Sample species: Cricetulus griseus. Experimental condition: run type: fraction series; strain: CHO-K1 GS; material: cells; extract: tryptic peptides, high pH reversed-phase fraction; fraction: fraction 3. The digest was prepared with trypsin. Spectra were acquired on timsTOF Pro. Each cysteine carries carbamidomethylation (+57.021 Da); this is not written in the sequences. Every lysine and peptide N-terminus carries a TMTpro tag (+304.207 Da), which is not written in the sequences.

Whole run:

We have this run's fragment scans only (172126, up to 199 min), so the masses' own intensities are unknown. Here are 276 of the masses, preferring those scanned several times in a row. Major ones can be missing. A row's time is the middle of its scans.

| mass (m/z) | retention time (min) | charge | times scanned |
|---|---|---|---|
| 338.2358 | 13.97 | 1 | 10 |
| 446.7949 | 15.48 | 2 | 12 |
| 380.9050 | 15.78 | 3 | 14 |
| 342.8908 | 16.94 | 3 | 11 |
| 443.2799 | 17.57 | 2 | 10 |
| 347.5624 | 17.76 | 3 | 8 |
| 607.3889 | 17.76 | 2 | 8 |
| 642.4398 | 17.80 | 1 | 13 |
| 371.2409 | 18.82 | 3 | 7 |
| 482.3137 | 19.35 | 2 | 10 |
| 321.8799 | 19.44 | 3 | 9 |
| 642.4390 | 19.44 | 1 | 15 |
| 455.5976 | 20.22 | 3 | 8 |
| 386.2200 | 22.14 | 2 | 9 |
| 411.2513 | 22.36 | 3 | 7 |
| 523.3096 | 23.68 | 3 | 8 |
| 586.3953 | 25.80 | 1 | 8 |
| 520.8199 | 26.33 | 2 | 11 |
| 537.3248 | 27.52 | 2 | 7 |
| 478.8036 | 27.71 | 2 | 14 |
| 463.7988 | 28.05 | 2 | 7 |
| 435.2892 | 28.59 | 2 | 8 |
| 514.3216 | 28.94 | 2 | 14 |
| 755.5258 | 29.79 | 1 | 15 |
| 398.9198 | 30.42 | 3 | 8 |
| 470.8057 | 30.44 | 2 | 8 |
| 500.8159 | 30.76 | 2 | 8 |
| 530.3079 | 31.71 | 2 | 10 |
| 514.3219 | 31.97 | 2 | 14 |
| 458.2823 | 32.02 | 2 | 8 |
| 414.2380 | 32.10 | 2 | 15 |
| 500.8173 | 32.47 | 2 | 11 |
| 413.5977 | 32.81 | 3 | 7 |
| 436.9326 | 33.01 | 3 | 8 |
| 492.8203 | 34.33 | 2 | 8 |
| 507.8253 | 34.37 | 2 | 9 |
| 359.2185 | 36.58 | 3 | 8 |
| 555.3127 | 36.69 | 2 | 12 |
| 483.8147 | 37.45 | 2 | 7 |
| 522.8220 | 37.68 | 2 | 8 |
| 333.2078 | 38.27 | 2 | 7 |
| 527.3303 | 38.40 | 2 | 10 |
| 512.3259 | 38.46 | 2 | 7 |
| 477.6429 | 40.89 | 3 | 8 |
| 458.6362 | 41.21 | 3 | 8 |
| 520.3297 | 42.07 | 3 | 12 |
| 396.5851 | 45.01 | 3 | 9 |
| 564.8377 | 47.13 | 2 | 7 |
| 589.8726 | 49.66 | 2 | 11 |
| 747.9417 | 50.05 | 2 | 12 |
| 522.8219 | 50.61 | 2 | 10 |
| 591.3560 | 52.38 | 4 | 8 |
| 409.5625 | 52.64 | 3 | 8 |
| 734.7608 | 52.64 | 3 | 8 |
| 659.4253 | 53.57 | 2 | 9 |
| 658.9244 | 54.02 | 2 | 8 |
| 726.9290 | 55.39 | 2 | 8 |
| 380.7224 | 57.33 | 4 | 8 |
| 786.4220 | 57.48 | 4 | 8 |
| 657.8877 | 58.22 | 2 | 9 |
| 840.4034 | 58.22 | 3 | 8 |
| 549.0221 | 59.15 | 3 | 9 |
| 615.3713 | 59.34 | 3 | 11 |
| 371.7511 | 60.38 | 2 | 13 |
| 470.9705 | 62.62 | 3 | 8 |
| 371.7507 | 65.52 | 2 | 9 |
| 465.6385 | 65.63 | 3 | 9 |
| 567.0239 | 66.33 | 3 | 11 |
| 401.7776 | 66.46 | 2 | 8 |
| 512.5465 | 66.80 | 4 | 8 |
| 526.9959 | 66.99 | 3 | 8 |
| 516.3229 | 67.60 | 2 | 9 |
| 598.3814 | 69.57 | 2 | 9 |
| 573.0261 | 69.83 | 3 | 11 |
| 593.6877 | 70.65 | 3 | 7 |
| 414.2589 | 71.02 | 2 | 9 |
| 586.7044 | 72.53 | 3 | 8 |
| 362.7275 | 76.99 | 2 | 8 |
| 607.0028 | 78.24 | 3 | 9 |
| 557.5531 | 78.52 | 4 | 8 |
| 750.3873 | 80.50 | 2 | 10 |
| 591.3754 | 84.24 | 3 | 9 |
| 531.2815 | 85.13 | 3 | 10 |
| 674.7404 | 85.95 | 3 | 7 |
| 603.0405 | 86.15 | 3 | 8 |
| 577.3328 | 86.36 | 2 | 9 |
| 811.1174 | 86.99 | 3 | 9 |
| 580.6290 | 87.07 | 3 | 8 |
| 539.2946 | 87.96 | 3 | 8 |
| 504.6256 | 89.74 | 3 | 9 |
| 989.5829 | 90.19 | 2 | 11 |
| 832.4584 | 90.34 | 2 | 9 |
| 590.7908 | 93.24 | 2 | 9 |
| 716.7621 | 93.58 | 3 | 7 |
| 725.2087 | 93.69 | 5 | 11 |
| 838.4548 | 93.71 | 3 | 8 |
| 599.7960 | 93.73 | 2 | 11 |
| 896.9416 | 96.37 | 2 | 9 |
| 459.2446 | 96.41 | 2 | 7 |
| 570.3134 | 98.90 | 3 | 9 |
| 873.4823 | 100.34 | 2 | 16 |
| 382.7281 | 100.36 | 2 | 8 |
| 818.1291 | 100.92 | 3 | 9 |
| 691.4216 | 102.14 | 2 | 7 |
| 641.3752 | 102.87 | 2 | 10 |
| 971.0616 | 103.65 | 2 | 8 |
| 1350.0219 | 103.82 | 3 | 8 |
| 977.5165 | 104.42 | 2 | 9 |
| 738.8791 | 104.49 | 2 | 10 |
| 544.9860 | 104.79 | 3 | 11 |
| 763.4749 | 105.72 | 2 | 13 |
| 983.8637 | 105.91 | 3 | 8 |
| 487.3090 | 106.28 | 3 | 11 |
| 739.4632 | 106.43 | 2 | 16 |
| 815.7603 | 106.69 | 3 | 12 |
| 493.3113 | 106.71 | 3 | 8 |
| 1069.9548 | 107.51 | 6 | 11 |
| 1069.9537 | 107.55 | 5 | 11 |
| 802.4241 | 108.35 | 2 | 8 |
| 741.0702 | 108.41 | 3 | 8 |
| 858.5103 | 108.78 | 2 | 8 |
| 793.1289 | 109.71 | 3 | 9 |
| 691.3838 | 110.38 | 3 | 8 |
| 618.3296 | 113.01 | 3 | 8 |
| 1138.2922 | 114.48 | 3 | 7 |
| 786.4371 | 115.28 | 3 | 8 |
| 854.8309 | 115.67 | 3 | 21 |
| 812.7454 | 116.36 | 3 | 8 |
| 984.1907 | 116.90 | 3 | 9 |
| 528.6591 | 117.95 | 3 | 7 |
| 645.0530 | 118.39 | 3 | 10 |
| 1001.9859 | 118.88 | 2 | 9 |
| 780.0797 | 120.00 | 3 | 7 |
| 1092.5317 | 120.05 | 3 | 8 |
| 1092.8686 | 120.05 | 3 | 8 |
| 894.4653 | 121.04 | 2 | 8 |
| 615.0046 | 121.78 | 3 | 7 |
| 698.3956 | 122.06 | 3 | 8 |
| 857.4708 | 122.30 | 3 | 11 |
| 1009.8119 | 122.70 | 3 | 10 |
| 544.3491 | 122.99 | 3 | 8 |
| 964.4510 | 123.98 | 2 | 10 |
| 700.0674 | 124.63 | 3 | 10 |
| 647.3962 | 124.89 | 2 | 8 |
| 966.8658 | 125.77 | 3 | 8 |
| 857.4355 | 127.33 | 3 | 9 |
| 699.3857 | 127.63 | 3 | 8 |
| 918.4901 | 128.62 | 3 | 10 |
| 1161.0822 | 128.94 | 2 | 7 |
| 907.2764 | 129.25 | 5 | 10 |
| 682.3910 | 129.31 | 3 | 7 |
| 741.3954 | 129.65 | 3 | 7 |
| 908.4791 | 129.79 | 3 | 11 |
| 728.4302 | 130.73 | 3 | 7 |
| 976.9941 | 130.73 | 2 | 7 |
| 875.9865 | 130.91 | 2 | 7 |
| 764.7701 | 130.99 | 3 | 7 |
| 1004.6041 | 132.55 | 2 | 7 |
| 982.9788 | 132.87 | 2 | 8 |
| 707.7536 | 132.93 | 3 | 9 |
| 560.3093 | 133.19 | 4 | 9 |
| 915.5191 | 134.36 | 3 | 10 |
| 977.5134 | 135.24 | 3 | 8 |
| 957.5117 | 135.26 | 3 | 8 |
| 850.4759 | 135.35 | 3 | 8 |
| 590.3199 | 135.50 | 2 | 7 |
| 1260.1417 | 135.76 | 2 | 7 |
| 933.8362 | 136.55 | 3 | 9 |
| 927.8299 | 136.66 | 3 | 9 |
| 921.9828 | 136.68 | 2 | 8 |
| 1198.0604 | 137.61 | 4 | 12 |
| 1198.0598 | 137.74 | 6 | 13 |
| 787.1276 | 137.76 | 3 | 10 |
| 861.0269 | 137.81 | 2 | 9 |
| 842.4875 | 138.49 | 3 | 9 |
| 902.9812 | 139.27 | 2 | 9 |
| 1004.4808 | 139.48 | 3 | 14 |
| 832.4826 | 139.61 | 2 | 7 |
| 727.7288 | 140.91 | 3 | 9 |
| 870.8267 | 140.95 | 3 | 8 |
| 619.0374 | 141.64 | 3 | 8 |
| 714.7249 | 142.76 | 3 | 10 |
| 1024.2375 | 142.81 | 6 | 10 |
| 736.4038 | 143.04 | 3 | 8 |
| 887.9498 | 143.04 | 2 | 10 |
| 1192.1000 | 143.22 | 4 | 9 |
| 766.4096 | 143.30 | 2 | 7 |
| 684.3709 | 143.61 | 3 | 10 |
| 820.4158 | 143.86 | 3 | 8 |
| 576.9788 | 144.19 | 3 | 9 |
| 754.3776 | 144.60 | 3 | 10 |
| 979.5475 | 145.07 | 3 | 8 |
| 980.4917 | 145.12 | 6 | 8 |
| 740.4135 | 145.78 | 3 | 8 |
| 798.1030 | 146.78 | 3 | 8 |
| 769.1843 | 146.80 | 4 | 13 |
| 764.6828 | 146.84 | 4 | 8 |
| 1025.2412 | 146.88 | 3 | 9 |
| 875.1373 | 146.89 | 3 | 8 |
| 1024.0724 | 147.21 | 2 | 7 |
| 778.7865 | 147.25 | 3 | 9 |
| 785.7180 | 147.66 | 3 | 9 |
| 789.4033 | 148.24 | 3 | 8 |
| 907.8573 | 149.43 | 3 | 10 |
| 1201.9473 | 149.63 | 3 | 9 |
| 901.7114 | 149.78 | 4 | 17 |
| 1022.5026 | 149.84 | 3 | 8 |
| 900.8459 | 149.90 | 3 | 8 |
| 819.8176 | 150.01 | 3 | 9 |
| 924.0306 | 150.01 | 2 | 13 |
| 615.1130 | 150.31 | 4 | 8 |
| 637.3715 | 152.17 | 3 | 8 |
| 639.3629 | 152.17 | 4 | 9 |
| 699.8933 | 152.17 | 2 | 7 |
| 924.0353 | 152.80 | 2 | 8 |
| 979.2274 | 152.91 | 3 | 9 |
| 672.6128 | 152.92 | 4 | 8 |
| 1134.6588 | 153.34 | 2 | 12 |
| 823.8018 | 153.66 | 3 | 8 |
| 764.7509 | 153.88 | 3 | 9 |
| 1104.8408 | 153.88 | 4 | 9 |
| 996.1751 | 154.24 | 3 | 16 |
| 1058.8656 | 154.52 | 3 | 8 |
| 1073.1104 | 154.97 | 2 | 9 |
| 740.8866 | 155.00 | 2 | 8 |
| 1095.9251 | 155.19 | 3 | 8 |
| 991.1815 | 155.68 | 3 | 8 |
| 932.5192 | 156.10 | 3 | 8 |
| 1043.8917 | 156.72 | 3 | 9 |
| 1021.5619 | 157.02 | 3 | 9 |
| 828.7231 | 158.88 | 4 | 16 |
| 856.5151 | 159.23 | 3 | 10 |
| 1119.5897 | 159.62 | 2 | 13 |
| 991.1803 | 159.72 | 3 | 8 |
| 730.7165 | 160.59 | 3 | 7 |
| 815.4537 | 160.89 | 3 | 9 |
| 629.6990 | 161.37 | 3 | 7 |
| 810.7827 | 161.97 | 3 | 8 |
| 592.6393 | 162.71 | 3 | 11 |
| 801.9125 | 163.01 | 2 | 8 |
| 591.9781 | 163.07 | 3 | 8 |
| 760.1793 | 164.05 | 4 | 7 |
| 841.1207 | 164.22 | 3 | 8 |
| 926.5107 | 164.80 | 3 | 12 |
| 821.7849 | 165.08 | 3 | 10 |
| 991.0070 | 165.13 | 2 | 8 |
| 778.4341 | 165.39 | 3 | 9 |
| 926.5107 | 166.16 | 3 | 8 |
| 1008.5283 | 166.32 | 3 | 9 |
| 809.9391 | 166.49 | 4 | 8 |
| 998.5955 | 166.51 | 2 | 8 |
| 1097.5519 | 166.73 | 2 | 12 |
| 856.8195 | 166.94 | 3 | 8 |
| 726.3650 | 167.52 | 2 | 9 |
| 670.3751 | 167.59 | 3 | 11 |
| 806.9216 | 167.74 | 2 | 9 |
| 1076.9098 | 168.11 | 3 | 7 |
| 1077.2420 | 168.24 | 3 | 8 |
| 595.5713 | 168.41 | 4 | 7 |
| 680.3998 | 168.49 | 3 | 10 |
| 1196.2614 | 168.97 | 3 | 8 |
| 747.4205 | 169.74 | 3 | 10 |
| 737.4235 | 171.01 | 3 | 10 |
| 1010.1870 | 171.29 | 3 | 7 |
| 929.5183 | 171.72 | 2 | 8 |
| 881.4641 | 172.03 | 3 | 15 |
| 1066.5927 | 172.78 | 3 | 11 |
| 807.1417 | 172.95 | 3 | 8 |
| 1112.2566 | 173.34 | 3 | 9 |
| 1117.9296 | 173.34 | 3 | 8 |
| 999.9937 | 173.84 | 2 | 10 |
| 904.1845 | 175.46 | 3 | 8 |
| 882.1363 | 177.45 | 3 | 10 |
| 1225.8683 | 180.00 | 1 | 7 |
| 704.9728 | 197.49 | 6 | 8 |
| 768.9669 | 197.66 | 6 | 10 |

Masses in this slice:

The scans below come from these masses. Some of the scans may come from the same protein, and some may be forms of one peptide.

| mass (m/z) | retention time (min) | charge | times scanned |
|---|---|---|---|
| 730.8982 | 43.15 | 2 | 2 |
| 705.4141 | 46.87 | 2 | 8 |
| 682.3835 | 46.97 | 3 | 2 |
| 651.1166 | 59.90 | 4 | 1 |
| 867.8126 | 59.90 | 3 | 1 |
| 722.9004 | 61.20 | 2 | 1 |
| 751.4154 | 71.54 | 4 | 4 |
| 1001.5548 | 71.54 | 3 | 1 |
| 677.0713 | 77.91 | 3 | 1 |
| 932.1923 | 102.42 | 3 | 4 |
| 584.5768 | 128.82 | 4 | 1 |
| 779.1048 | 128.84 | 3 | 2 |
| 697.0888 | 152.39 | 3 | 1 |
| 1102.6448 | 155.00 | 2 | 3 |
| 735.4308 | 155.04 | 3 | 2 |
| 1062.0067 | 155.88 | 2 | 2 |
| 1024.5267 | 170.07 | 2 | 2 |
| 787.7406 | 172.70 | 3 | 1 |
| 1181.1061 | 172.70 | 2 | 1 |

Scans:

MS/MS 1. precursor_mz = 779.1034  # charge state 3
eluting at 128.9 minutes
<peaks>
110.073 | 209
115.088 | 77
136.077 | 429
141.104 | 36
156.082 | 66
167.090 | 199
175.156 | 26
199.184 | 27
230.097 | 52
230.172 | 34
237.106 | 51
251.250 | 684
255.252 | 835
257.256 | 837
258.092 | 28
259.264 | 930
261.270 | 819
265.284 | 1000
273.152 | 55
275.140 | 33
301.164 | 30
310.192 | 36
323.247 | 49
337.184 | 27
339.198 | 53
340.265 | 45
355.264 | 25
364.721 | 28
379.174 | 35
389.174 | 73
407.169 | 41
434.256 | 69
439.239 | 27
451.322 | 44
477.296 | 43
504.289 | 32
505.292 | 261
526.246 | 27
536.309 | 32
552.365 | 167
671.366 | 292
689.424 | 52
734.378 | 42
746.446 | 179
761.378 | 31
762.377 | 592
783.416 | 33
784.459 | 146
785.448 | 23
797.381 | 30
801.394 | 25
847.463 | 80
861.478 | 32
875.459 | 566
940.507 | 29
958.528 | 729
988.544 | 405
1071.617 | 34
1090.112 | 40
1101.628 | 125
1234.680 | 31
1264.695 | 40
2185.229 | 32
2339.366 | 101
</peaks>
Labelled peaks:
* 110.073 = H immonium
* 136.077 = Y immonium
* 364.721 = y4-H2O^2
* 407.169 = internal PDGH
* 434.256 = b1
* 451.322 = y1
* 477.296 = a2
* 505.292 = b2
* 536.309 = y7^2
* 552.365 = y2
* 689.424 = y3
* 734.378 = a4
* 746.446 = y4
* 762.377 = b4
* 847.463 = a5
* 861.478 = y5
* 875.459 = b5
* 940.507 = y6-H2O
* 958.528 = y6
* 988.544 = b6
* 1071.617 = y7
* 1101.628 = b7
* 1234.680 = y8
* 1264.695 = b8
Leading candidate: EAPCILIYIPDGHTK, high, 99%
From: Bifunctional glutamate/proline--tRNA ligase (EPRS1, Q7SIA2)

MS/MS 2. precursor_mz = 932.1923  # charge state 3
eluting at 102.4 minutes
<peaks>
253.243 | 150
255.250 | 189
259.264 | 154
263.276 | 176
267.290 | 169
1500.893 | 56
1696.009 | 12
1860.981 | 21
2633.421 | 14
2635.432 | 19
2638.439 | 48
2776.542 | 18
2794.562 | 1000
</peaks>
Labelled peaks:
* 1500.893 = b8
* 2794.562 = precursor
Leading candidate: SLTGIEYKPVSATGSEDK, low, 60%
From: Bifunctional glutamate/proline--tRNA ligase (EPRS1, Q7SIA2), if the peptide is right

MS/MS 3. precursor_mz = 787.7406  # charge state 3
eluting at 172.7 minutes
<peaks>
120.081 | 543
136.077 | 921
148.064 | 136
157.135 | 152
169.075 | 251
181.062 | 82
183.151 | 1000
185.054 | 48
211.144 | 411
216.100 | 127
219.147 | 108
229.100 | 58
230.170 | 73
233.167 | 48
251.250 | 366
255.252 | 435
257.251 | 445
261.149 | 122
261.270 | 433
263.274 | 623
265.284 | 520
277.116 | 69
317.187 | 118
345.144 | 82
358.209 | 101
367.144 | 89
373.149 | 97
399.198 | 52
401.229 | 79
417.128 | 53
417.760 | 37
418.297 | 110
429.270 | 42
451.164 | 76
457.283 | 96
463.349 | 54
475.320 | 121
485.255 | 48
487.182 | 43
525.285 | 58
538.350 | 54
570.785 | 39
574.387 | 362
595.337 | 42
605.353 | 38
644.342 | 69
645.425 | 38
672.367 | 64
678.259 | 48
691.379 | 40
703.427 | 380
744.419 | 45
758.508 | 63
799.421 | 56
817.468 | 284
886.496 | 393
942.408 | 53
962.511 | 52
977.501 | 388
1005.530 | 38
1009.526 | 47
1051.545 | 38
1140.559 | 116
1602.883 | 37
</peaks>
Labelled peaks:
* 120.081 = F immonium
* 136.077 = Y immonium
* 261.149 = y2
* 358.209 = internal FPI
* 418.297 = b1
* 457.283 = internal PIFV
* 475.320 = b2
* 574.387 = b3
* 672.367 = internal PIFVSQ
* 703.427 = b4
* 817.468 = b5
* 977.501 = b6
* 1140.559 = b7
Leading candidate: LGVENCYFPIFVSQAALE, fairly high, 90%
From: Bifunctional glutamate/proline--tRNA ligase (EPRS1, Q7SIA2)

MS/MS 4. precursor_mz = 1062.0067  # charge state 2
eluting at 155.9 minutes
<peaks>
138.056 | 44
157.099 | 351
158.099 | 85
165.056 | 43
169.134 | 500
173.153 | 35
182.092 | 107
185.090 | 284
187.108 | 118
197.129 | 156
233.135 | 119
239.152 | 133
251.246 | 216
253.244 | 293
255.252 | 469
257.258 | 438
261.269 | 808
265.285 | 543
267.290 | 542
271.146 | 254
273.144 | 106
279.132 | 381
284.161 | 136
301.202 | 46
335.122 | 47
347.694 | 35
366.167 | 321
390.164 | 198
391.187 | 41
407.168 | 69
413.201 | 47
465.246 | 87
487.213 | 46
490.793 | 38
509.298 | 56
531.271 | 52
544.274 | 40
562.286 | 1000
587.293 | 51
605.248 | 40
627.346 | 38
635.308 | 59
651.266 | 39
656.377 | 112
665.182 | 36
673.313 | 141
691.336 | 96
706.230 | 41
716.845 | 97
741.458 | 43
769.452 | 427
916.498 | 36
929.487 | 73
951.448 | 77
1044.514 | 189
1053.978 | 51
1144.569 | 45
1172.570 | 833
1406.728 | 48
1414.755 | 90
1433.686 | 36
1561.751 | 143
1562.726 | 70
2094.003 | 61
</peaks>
Labelled peaks:
* 279.132 = y2
* 284.161 = internal PVS
* 366.167 = y3
* 390.164 = internal PYE
* 413.201 = internal EPVS
* 509.298 = b2
* 544.274 = y5-H2O
* 562.286 = y5
* 656.377 = b3
* 673.313 = y6-H2O
* 691.336 = y6
* 741.458 = a4
* 769.452 = b4
* 929.487 = b5
* 951.448 = y8
* 1044.514 = b6
* 1172.570 = b7
* 1561.751 = b10
Leading candidate: GFFICDQPYEPVSPY, high, 99%
From: Bifunctional glutamate/proline--tRNA ligase (EPRS1, Q7SIA2)

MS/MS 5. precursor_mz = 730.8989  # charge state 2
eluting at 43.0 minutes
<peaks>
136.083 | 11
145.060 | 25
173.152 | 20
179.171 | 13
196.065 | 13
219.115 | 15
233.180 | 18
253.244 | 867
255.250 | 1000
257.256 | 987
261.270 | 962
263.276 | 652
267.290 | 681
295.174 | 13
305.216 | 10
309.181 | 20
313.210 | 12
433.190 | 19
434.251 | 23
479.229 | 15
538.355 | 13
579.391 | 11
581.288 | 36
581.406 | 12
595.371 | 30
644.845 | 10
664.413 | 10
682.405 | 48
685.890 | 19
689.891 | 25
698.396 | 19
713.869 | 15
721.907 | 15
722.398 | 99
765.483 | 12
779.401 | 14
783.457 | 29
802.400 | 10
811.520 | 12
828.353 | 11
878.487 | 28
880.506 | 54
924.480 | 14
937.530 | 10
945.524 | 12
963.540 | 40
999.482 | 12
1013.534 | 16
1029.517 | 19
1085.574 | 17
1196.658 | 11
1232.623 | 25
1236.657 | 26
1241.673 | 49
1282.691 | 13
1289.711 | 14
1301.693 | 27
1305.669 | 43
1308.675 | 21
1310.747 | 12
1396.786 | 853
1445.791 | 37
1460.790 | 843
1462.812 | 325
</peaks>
Labelled peaks:
* 305.216 = tag ion
* 434.251 = b1
* 538.355 = y2
* 581.288 = b2
* 595.371 = y3
* 682.405 = y4
* 721.907 = precursor-H2O^2
* 722.398 = precursor-NH3^2
* 779.401 = b4
* 783.457 = y5
* 880.506 = y6
* 963.540 = y7-CH4SO
* 1460.790 = precursor
Leading candidate: EM(ox)PTSGSK, fairly high, 90%
From: Bifunctional glutamate/proline--tRNA ligase (EPRS1, Q7SIA2)

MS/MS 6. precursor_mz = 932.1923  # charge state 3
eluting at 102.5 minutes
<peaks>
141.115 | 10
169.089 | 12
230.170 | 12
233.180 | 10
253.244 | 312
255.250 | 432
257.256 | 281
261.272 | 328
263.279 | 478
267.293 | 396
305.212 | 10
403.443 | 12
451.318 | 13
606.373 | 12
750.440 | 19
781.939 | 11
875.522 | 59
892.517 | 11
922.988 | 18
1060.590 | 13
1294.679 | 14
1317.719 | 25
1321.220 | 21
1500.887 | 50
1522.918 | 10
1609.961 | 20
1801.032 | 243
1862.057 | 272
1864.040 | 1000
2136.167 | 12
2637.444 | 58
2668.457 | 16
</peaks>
Labelled peaks:
* 305.212 = tag ion
* 451.318 = y1
* 606.373 = b3
* 892.517 = b11^2
* 1294.679 = y10
* 1500.887 = b8
Leading candidate: SLTGIEYKPVSATGSEDK, low, 60%
From: Bifunctional glutamate/proline--tRNA ligase (EPRS1, Q7SIA2), if the peptide is right

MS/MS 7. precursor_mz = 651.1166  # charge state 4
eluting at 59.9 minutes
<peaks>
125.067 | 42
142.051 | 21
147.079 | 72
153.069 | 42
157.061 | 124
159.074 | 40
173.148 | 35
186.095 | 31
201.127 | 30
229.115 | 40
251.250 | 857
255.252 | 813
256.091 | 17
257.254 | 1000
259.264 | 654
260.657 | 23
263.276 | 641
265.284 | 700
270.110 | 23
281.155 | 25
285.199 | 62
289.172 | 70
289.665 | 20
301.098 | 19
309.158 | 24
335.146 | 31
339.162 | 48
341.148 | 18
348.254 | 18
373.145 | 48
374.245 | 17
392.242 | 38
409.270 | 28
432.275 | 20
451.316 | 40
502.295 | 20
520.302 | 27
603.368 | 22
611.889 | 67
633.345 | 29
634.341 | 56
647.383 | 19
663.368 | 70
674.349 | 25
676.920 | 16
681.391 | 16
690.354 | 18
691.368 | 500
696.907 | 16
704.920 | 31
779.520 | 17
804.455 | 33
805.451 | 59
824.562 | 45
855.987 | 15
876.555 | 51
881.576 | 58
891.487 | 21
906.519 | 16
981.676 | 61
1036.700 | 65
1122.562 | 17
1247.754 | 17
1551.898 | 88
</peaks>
Labelled peaks:
* 392.242 = b1
* 451.316 = y1
* 502.295 = b2-H2O
* 520.302 = b2
* 603.368 = y6-NH3^2
* 611.889 = y6^2
* 634.341 = b4
* 663.368 = a5
* 674.349 = b5-NH3
* 691.368 = b5
* 704.920 = y8^2
* 804.455 = b6
* 855.987 = y12^2
* 891.487 = b7
* 1122.562 = b10
Leading candidate: SQGGGLSSSGAGEGQGPKK, fairly high, 90%
From: Bifunctional glutamate/proline--tRNA ligase (EPRS1, Q7SIA2)

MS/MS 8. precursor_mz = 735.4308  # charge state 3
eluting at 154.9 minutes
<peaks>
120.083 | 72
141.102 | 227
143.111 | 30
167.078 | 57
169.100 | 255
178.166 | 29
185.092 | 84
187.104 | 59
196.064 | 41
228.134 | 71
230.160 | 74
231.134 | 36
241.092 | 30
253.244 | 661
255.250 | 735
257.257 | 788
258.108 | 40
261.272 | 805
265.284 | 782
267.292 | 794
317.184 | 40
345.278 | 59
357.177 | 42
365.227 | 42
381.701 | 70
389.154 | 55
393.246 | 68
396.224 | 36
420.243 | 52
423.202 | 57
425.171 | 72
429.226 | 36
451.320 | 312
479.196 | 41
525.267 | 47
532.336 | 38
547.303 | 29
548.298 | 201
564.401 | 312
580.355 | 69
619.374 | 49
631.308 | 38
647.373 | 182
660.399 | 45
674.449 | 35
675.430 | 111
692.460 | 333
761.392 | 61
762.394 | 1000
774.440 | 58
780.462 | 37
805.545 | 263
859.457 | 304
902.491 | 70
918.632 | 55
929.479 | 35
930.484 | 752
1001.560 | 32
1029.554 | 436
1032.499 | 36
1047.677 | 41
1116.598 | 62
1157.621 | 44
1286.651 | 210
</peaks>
Labelled peaks:
* 228.134 = internal QV
* 258.108 = internal QE
* 357.177 = internal VQE
* 396.224 = internal PAVQ
* 420.243 = b1
* 451.320 = y1
* 525.267 = internal PAVQE
* 548.298 = b2
* 564.401 = y2
* 619.374 = a3
* 647.373 = b3
* 674.449 = y3-H2O
* 675.430 = y3-NH3
* 692.460 = y3
* 762.394 = b4
* 805.545 = y4
* 859.457 = b5
* 902.491 = a6
* 918.632 = y5
* 930.484 = b6
* 1001.560 = a7
* 1029.554 = b7
* 1047.677 = y6
* 1157.621 = b8
* 1286.651 = b9
Leading candidate: DQVDPAVQELLQLK, high, 99%
From: Bifunctional glutamate/proline--tRNA ligase (EPRS1, Q7SIA2)

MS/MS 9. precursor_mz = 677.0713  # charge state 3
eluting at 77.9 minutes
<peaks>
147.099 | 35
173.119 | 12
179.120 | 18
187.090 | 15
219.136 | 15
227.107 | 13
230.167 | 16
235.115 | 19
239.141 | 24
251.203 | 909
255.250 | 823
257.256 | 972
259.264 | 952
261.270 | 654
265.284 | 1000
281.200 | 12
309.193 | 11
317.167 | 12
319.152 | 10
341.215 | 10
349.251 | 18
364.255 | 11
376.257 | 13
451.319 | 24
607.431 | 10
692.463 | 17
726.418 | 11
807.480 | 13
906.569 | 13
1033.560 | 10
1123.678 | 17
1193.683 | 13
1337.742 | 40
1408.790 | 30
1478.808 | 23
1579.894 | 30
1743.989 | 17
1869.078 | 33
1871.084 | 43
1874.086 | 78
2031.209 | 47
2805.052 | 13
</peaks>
Labelled peaks:
* 376.257 = b1
* 451.319 = y1
* 692.463 = y4
* 807.480 = y5
* 906.569 = y6
* 1123.678 = b5
* 1337.742 = b7
* 1408.790 = b8
Leading candidate: AAKEDVDAAVK, fairly high, 90%
From: Bifunctional glutamate/proline--tRNA ligase (EPRS1, Q7SIA2)

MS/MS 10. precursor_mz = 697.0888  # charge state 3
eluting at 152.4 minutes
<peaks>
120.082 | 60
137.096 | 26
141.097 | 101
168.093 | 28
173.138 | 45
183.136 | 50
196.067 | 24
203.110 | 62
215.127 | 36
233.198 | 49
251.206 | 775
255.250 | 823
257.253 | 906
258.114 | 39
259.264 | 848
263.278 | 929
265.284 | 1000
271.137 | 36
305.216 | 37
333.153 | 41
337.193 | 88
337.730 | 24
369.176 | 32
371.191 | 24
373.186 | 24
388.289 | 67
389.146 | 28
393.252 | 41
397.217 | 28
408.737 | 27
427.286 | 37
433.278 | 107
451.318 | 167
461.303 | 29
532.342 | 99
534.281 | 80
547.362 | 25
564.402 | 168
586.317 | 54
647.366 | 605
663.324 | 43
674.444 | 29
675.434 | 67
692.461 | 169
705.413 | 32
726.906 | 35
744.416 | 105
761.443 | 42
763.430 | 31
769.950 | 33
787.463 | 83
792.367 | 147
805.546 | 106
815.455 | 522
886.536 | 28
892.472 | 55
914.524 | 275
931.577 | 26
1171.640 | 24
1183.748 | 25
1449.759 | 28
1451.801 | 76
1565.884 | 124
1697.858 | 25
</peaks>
Against scan 8, the neutral mass is about 115.03 Da lighter. Shared peaks include scan 8's y1, y2, y3 and y4. Shifted by that mass: that scan's b3 to 532.342 (b2 here), b4 to 647.366 (b3 here), b5 to 744.416 (b4 here), b6 to 815.455 (b5 here), b7 to 914.524 (b6 here).
Labelled peaks:
* 305.216 = tag ion
* 371.191 = internal QEL
* 451.318 = y1
* 532.342 = b2
* 564.402 = y2
* 647.366 = b3
* 675.434 = y3-NH3
* 692.461 = y3
* 744.416 = b4
* 787.463 = a5
* 805.546 = y4
* 815.455 = b5
* 914.524 = b6
Leading candidate: QVDPAVQELLQLK, high, 99%
From: Bifunctional glutamate/proline--tRNA ligase (EPRS1, Q7SIA2)

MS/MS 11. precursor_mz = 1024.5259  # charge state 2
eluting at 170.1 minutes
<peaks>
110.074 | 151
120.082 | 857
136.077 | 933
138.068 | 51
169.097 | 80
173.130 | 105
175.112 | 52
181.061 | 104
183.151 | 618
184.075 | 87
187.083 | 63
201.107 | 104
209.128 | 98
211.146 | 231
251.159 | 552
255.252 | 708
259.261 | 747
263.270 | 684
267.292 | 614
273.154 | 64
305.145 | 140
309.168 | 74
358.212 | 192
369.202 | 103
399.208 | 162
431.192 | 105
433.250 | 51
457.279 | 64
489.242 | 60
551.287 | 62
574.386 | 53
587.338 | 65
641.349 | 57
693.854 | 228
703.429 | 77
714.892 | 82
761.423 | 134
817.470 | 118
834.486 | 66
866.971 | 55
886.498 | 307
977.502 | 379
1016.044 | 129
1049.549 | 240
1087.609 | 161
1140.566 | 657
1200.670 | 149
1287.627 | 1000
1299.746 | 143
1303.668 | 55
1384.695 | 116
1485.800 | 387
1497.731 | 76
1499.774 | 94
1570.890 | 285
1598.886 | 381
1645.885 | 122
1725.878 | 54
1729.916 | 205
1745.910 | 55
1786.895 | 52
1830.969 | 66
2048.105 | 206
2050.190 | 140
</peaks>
Compared with scan 3, the neutral mass is about 313.16 Da lighter. Recurring here: scan 3's b3, b4, b5, b6 and b7.
Labelled peaks:
* 120.082 = F immonium
* 136.077 = Y immonium
* 305.145 = y3
* 358.212 = internal FPI
* 457.279 = internal PIFV
* 551.287 = y5
* 574.386 = b3
* 703.429 = b4
* 761.423 = y7
* 817.470 = b5
* 977.502 = b6
* 1140.566 = b7
* 1287.627 = b8
* 1384.695 = b9
* 1725.878 = b12-H2O
* 1830.969 = b13
Leading candidate: LGVENCYFPIFVSQA, high, 99%
From: Bifunctional glutamate/proline--tRNA ligase (EPRS1, Q7SIA2)

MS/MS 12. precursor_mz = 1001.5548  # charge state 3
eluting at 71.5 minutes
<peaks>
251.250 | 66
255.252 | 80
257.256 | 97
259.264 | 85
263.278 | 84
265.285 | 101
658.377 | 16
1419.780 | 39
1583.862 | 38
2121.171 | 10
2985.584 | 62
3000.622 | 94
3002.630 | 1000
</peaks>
Labelled peaks:
* 658.377 = b6^2
* 1419.780 = y12
* 1583.862 = b9
* 3002.630 = precursor
Leading candidate: TGQEYKPGNPPSAAAQSASTK, low, 60%
From: Bifunctional glutamate/proline--tRNA ligase (EPRS1, Q7SIA2), if the peptide is right

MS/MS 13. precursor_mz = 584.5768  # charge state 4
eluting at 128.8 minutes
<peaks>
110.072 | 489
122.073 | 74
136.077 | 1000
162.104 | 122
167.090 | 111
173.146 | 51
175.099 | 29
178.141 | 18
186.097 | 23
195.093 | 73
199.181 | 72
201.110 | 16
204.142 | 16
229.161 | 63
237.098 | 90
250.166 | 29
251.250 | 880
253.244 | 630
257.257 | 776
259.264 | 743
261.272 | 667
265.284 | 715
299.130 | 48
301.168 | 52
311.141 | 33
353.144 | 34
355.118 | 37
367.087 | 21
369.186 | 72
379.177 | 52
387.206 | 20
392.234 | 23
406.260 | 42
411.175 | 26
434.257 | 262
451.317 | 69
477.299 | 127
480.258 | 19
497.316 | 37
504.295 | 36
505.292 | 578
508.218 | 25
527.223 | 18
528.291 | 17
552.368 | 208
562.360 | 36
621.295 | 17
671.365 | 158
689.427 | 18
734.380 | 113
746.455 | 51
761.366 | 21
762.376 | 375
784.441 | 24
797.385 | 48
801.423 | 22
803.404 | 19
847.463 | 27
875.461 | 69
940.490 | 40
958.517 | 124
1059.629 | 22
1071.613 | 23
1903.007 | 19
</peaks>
Same neutral mass as scan 1, in a different charge state and at about the same time. The peaks in common include that scan's b4, b5, y1, y2, y3, y4, y6 and y7.
Labelled peaks:
* 110.072 = H immonium
* 136.077 = Y immonium
* 387.206 = internal CIL
* 406.260 = a1
* 434.257 = b1
* 451.317 = y1
* 477.299 = a2
* 505.292 = b2
* 508.218 = internal PDGHT
* 552.368 = y2
* 689.427 = y3
* 734.380 = a4
* 746.455 = y4
* 762.376 = b4
* 847.463 = a5
* 875.461 = b5
* 958.517 = y6
* 1071.613 = y7
Leading candidate: EAPCILIYIPDGHTK, high, 99%
From: Bifunctional glutamate/proline--tRNA ligase (EPRS1, Q7SIA2)

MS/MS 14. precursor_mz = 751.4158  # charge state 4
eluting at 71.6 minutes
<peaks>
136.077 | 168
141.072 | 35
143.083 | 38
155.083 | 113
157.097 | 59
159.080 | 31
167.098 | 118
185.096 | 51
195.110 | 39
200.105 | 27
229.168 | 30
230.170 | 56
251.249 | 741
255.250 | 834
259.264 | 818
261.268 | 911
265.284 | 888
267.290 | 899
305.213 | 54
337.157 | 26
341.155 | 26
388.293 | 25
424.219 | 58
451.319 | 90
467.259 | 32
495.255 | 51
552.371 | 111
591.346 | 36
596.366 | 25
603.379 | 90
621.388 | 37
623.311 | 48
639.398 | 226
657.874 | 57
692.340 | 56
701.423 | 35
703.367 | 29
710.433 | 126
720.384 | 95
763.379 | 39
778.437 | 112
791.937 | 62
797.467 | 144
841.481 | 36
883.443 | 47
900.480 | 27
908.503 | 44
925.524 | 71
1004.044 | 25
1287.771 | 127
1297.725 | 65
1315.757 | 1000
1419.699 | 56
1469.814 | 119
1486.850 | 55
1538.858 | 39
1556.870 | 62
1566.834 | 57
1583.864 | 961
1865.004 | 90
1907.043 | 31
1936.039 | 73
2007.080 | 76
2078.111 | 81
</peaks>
Labelled peaks:
* 136.077 = Y immonium
* 305.213 = tag ion
* 424.219 = internal PPSAA
* 451.319 = y1
* 495.255 = internal PPSAAA
* 552.371 = y2
* 591.346 = b3
* 621.388 = y3-H2O
* 639.398 = y3
* 701.423 = internal KPGN
* 710.433 = y4
* 720.384 = b4
* 797.467 = y5
* 883.443 = b5
* 908.503 = y6-NH3
* 925.524 = y6
* 1004.044 = b14^2
* 1297.725 = b6-H2O
* 1315.757 = b6
* 1469.814 = b8
* 1566.834 = b9-NH3
* 1583.864 = b9
* 1865.004 = b12
* 1936.039 = b13
* 2007.080 = b14
* 2078.111 = b15
Leading candidate: TGQEYKPGNPPSAAAQSASTK, high, 99%
From: Bifunctional glutamate/proline--tRNA ligase (EPRS1, Q7SIA2)

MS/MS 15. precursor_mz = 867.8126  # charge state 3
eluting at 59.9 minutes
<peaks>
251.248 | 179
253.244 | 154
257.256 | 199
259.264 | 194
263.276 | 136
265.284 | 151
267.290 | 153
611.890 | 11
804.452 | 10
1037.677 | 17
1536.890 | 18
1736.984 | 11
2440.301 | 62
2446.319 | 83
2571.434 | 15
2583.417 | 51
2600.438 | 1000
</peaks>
Labelled peaks:
* 611.890 = y6^2
* 804.452 = b6
* 1037.677 = y4
* 1536.890 = y10
Leading candidate: SQGGGLSSSGAGEGQGPKK, low, 60%
From: Bifunctional glutamate/proline--tRNA ligase (EPRS1, Q7SIA2), if the peptide is right

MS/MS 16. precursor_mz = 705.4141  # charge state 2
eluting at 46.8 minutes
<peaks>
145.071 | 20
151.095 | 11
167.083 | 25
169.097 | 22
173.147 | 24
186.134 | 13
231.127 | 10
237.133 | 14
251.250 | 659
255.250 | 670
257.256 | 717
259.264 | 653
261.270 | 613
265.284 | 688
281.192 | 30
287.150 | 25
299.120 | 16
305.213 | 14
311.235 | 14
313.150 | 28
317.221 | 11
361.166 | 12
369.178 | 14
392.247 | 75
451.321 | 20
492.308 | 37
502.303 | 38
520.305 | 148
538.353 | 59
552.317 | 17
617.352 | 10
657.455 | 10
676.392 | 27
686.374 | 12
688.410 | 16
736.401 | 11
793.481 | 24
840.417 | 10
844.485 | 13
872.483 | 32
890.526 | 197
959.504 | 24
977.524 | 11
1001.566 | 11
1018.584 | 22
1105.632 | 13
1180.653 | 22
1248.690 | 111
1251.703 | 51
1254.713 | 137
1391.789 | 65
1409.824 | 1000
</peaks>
Labelled peaks:
* 305.213 = tag ion
* 392.247 = b1
* 451.321 = y1
* 492.308 = a2
* 520.305 = b2
* 538.353 = y2
* 617.352 = b3
* 686.374 = b4-H2O
* 793.481 = y5
* 844.485 = a6
* 872.483 = b6
* 890.526 = y6
* 959.504 = b7
* 1001.566 = y7-NH3
* 1018.584 = y7
* 1409.824 = precursor
Leading candidate: SQPSPASK, fairly high, 90%
From: Bifunctional glutamate/proline--tRNA ligase (EPRS1, Q7SIA2)

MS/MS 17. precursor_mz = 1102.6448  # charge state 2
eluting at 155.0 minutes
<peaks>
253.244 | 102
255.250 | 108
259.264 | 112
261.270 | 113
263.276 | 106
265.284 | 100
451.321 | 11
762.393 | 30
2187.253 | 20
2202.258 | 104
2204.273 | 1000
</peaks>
Labelled peaks:
* 451.321 = y1
* 762.393 = b4
* 2204.273 = precursor
Leading candidate: DQVDPAVQELLQLK, low, 60%
From: Bifunctional glutamate/proline--tRNA ligase (EPRS1, Q7SIA2), if the peptide is right

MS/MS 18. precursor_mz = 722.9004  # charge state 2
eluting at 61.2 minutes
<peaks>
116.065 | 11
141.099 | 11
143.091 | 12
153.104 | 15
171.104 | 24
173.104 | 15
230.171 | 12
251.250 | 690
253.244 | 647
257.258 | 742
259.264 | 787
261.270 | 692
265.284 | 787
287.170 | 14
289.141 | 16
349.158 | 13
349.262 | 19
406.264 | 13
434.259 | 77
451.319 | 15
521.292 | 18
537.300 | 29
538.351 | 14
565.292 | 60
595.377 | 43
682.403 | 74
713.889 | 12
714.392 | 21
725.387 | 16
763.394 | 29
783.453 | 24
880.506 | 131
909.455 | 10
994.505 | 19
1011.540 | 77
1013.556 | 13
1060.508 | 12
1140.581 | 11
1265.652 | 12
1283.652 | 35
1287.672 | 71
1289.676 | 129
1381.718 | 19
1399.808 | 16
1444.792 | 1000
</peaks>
Compared with scan 5, this peptide measures about 16.00 Da lighter. The peaks in common include scan 5's b1, y2, y3, y4, y5 and y6. Shifted by that mass: that scan's b2 to 565.292, b4 to 763.394.
Labelled peaks:
* 406.264 = a1
* 434.259 = b1
* 451.319 = y1
* 537.300 = a2
* 538.351 = y2
* 565.292 = b2
* 595.377 = y3
* 682.403 = y4
* 713.889 = precursor-H2O^2
* 714.392 = precursor-NH3^2
* 763.394 = b4
* 783.453 = y5
* 880.506 = y6
* 994.505 = y7-NH3
* 1011.540 = y7
* 1444.792 = precursor
Leading candidate: EMPTSGSK, fairly high, 90%
From: Bifunctional glutamate/proline--tRNA ligase (EPRS1, Q7SIA2)

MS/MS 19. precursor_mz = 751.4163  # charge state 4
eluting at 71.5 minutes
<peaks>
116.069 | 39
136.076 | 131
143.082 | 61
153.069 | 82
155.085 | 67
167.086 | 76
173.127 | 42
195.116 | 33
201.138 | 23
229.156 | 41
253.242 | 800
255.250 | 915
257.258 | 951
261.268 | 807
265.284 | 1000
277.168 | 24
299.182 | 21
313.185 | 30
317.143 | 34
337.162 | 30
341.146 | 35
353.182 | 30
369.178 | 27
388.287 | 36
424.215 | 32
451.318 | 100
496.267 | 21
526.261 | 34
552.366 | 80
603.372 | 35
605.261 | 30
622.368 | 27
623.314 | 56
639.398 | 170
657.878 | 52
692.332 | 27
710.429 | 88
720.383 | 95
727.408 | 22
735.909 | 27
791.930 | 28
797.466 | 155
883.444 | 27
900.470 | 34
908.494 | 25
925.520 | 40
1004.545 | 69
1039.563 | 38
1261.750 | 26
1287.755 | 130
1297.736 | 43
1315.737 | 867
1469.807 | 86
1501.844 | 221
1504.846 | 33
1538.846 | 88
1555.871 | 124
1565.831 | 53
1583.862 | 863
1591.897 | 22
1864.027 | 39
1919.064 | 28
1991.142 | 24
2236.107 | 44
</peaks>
Same precursor as scan 14 and at about the same time. Shared peaks include that scan's b8, b9, y1, y2, y3, y4, y5 and y6.
Labelled peaks:
* 136.076 = Y immonium
* 353.182 = internal PPSA
* 424.215 = internal PPSAA
* 451.318 = y1
* 526.261 = internal PSAAAQ
* 552.366 = y2
* 622.368 = y3-NH3
* 639.398 = y3
* 710.429 = y4
* 720.383 = b4
* 797.466 = y5
* 883.444 = b5
* 908.494 = y6-NH3
* 925.520 = y6
* 1039.563 = b15^2
* 1287.755 = a6
* 1297.736 = b6-H2O
* 1315.737 = b6
* 1469.807 = b8
* 1555.871 = a9
* 1583.862 = b9
Leading candidate: TGQEYKPGNPPSAAAQSASTK, high, 99%
From: Bifunctional glutamate/proline--tRNA ligase (EPRS1, Q7SIA2)

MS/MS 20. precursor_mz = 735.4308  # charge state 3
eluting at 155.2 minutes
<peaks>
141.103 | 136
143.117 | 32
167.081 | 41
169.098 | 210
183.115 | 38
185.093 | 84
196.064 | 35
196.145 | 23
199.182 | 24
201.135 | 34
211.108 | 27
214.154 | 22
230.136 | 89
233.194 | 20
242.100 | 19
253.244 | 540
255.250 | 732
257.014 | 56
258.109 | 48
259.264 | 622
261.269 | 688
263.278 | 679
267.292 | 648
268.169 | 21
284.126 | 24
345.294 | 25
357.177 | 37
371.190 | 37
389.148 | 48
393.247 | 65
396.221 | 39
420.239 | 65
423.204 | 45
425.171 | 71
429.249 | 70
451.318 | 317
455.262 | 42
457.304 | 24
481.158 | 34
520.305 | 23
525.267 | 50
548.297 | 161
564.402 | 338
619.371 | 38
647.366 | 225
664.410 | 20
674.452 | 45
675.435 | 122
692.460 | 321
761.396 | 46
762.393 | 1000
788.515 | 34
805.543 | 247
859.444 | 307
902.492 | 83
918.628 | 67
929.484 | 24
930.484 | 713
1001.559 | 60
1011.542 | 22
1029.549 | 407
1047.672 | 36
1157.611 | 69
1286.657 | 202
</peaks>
Same precursor as scan 8 and at about the same time. Shared peaks include scan 8's b8, b9, y1, y2, y3, y4, y5 and y6.
Labelled peaks:
* 141.103 = internal PA-CO
* 169.098 = internal PA
* 258.109 = internal QE
* 357.177 = internal VQE
* 371.190 = internal QEL
* 396.221 = internal PAVQ
* 420.239 = b1
* 451.318 = y1
* 520.305 = a2
* 525.267 = internal PAVQE
* 548.297 = b2
* 564.402 = y2
* 619.371 = a3
* 647.366 = b3
* 664.410 = y9-H2O^2
* 674.452 = y3-H2O
* 675.435 = y3-NH3
* 692.460 = y3
* 762.393 = b4
* 788.515 = y4-NH3
* 805.543 = y4
* 859.444 = b5
* 902.492 = a6
* 918.628 = y5
* 930.484 = b6
* 1001.559 = a7
* 1011.542 = b7-H2O
* 1029.549 = b7
* 1047.672 = y6
* 1157.611 = b8
* 1286.657 = b9
Leading candidate: DQVDPAVQELLQLK, high, 99%
From: Bifunctional glutamate/proline--tRNA ligase (EPRS1, Q7SIA2)

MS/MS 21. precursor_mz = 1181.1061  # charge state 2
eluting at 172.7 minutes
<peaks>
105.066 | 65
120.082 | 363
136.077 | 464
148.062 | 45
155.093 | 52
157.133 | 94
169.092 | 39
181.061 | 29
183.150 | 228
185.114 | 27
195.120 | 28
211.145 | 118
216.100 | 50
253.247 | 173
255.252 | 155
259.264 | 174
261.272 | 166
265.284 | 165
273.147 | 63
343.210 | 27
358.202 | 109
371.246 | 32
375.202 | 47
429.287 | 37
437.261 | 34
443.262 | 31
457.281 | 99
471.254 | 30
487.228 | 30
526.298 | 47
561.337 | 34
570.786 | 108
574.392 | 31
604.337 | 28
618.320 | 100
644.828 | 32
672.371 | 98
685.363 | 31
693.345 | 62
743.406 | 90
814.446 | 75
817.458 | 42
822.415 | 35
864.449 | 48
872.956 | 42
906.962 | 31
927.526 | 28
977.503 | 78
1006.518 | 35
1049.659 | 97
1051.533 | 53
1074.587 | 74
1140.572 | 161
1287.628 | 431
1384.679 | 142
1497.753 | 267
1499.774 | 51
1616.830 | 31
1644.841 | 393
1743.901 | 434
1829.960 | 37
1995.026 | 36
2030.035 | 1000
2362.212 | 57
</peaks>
Same neutral mass as scan 3, in a different charge state and at about the same time. The peaks in common include that scan's b3, b5, b6 and b7.
Labelled peaks:
* 120.082 = F immonium
* 136.077 = Y immonium
* 148.062 = y1
* 183.150 = internal PI-CO
* 211.145 = internal PI
* 457.281 = internal PIFV
* 574.392 = b3
* 618.320 = y6
* 672.371 = internal PIFVSQ
* 817.458 = b5
* 864.449 = y8
* 977.503 = b6
* 1074.587 = y10
* 1140.572 = b7
* 1287.628 = b8
* 1384.679 = b9
* 1497.753 = b10
* 1644.841 = b11
* 1743.901 = b12
* 2030.035 = b15
Leading candidate: LGVENCYFPIFVSQAALE, high, 99%
From: Bifunctional glutamate/proline--tRNA ligase (EPRS1, Q7SIA2)

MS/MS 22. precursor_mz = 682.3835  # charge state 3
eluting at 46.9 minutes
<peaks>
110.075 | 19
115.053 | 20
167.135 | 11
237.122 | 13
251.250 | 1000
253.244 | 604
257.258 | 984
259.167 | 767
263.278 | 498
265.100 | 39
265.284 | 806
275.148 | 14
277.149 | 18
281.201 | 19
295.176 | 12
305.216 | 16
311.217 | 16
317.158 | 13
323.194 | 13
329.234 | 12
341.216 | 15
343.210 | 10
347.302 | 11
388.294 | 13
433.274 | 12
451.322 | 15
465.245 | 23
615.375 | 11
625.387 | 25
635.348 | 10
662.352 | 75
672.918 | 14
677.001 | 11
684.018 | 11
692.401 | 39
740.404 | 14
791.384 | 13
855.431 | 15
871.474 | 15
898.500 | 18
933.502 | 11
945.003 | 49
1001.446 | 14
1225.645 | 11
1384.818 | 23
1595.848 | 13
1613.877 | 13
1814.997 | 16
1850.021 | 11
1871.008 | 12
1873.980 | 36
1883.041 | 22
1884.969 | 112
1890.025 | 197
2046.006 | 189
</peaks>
Labelled peaks:
* 305.216 = tag ion
* 433.274 = b1
* 451.322 = y1
* 615.375 = y6^2
* 625.387 = y3
* 662.352 = b3
* 692.401 = y8^2
* 740.404 = y4
* 855.431 = b6-H2O
* 1595.848 = y10-NH3
Leading candidate: QNDGPGKDSSK, fairly high, 90%
From: Bifunctional glutamate/proline--tRNA ligase (EPRS1, Q7SIA2)

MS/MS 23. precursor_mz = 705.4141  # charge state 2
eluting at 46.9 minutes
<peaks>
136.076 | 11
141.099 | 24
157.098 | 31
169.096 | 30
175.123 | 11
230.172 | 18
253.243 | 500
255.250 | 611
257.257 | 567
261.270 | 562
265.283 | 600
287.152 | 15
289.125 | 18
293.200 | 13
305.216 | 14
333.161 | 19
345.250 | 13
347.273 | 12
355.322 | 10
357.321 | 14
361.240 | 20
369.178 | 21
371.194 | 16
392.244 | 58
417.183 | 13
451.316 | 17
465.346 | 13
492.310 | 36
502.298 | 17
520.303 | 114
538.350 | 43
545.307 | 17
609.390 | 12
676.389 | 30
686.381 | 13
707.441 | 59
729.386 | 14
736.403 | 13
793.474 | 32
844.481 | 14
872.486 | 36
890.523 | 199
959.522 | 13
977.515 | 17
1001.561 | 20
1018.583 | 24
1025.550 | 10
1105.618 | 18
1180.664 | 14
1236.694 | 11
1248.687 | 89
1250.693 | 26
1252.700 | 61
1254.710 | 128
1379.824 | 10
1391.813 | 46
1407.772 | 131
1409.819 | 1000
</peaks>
Same precursor as scan 16 and at about the same time. The peaks in common include scan 16's b2, b6, b7, y1, y2, y5, y6 and y7.
Labelled peaks:
* 305.216 = tag ion
* 392.244 = b1
* 451.316 = y1
* 492.310 = a2
* 502.298 = b2-H2O
* 520.303 = b2
* 538.350 = y2
* 609.390 = y3
* 686.381 = b4-H2O
* 793.474 = y5
* 844.481 = a6
* 872.486 = b6
* 890.523 = y6
* 959.522 = b7
* 1001.561 = y7-NH3
* 1018.583 = y7
* 1409.819 = precursor
Leading candidate: SQPSPASK, fairly high, 90%
From: Bifunctional glutamate/proline--tRNA ligase (EPRS1, Q7SIA2)

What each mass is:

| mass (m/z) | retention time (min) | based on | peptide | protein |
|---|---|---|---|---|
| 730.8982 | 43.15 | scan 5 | EM(ox)PTSGSK | EPRS1 |
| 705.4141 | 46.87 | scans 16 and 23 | SQPSPASK | EPRS1 |
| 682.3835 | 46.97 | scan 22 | QNDGPGKDSSK | EPRS1 |
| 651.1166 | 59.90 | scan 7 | SQGGGLSSSGAGEGQGPKK | EPRS1 |
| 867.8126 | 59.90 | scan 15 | SQGGGLSSSGAGEGQGPKK (uncertain) | EPRS1, if the peptide is right |
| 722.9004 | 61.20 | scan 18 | EMPTSGSK | EPRS1 |
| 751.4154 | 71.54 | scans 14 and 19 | TGQEYKPGNPPSAAAQSASTK | EPRS1 |
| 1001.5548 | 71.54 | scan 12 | TGQEYKPGNPPSAAAQSASTK (uncertain) | EPRS1, if the peptide is right |
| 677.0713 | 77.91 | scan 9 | AAKEDVDAAVK | EPRS1 |
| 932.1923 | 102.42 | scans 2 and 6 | SLTGIEYKPVSATGSEDK (uncertain) | EPRS1, if the peptide is right |
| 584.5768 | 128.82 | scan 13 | EAPCILIYIPDGHTK | EPRS1 |
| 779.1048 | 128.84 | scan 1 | EAPCILIYIPDGHTK | EPRS1 |
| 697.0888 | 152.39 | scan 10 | QVDPAVQELLQLK | EPRS1 |
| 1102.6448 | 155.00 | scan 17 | DQVDPAVQELLQLK (uncertain) | EPRS1, if the peptide is right |
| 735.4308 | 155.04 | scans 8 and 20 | DQVDPAVQELLQLK | EPRS1 |
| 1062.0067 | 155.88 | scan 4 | GFFICDQPYEPVSPY | EPRS1 |
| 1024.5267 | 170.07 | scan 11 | LGVENCYFPIFVSQA | EPRS1 |
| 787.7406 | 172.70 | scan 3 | LGVENCYFPIFVSQAALE | EPRS1 |
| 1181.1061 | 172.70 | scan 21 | LGVENCYFPIFVSQAALE | EPRS1 |

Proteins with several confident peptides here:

- Scans 1, 3, 4, 5, 7, 8, 9, 10, 11, 13, 14, 16, 18, 19, 20, 21, 22 and 23: 12 peptides of Bifunctional glutamate/proline--tRNA ligase (EPRS1, Q7SIA2). These scans cover residues 676-690, 694-716, 771-781, 794-814, 882-889, 925-938, 980-1009 and 1070-1087 of its 1511 residues. Scans 2, 6, 12, 15 and 17 may belong here too.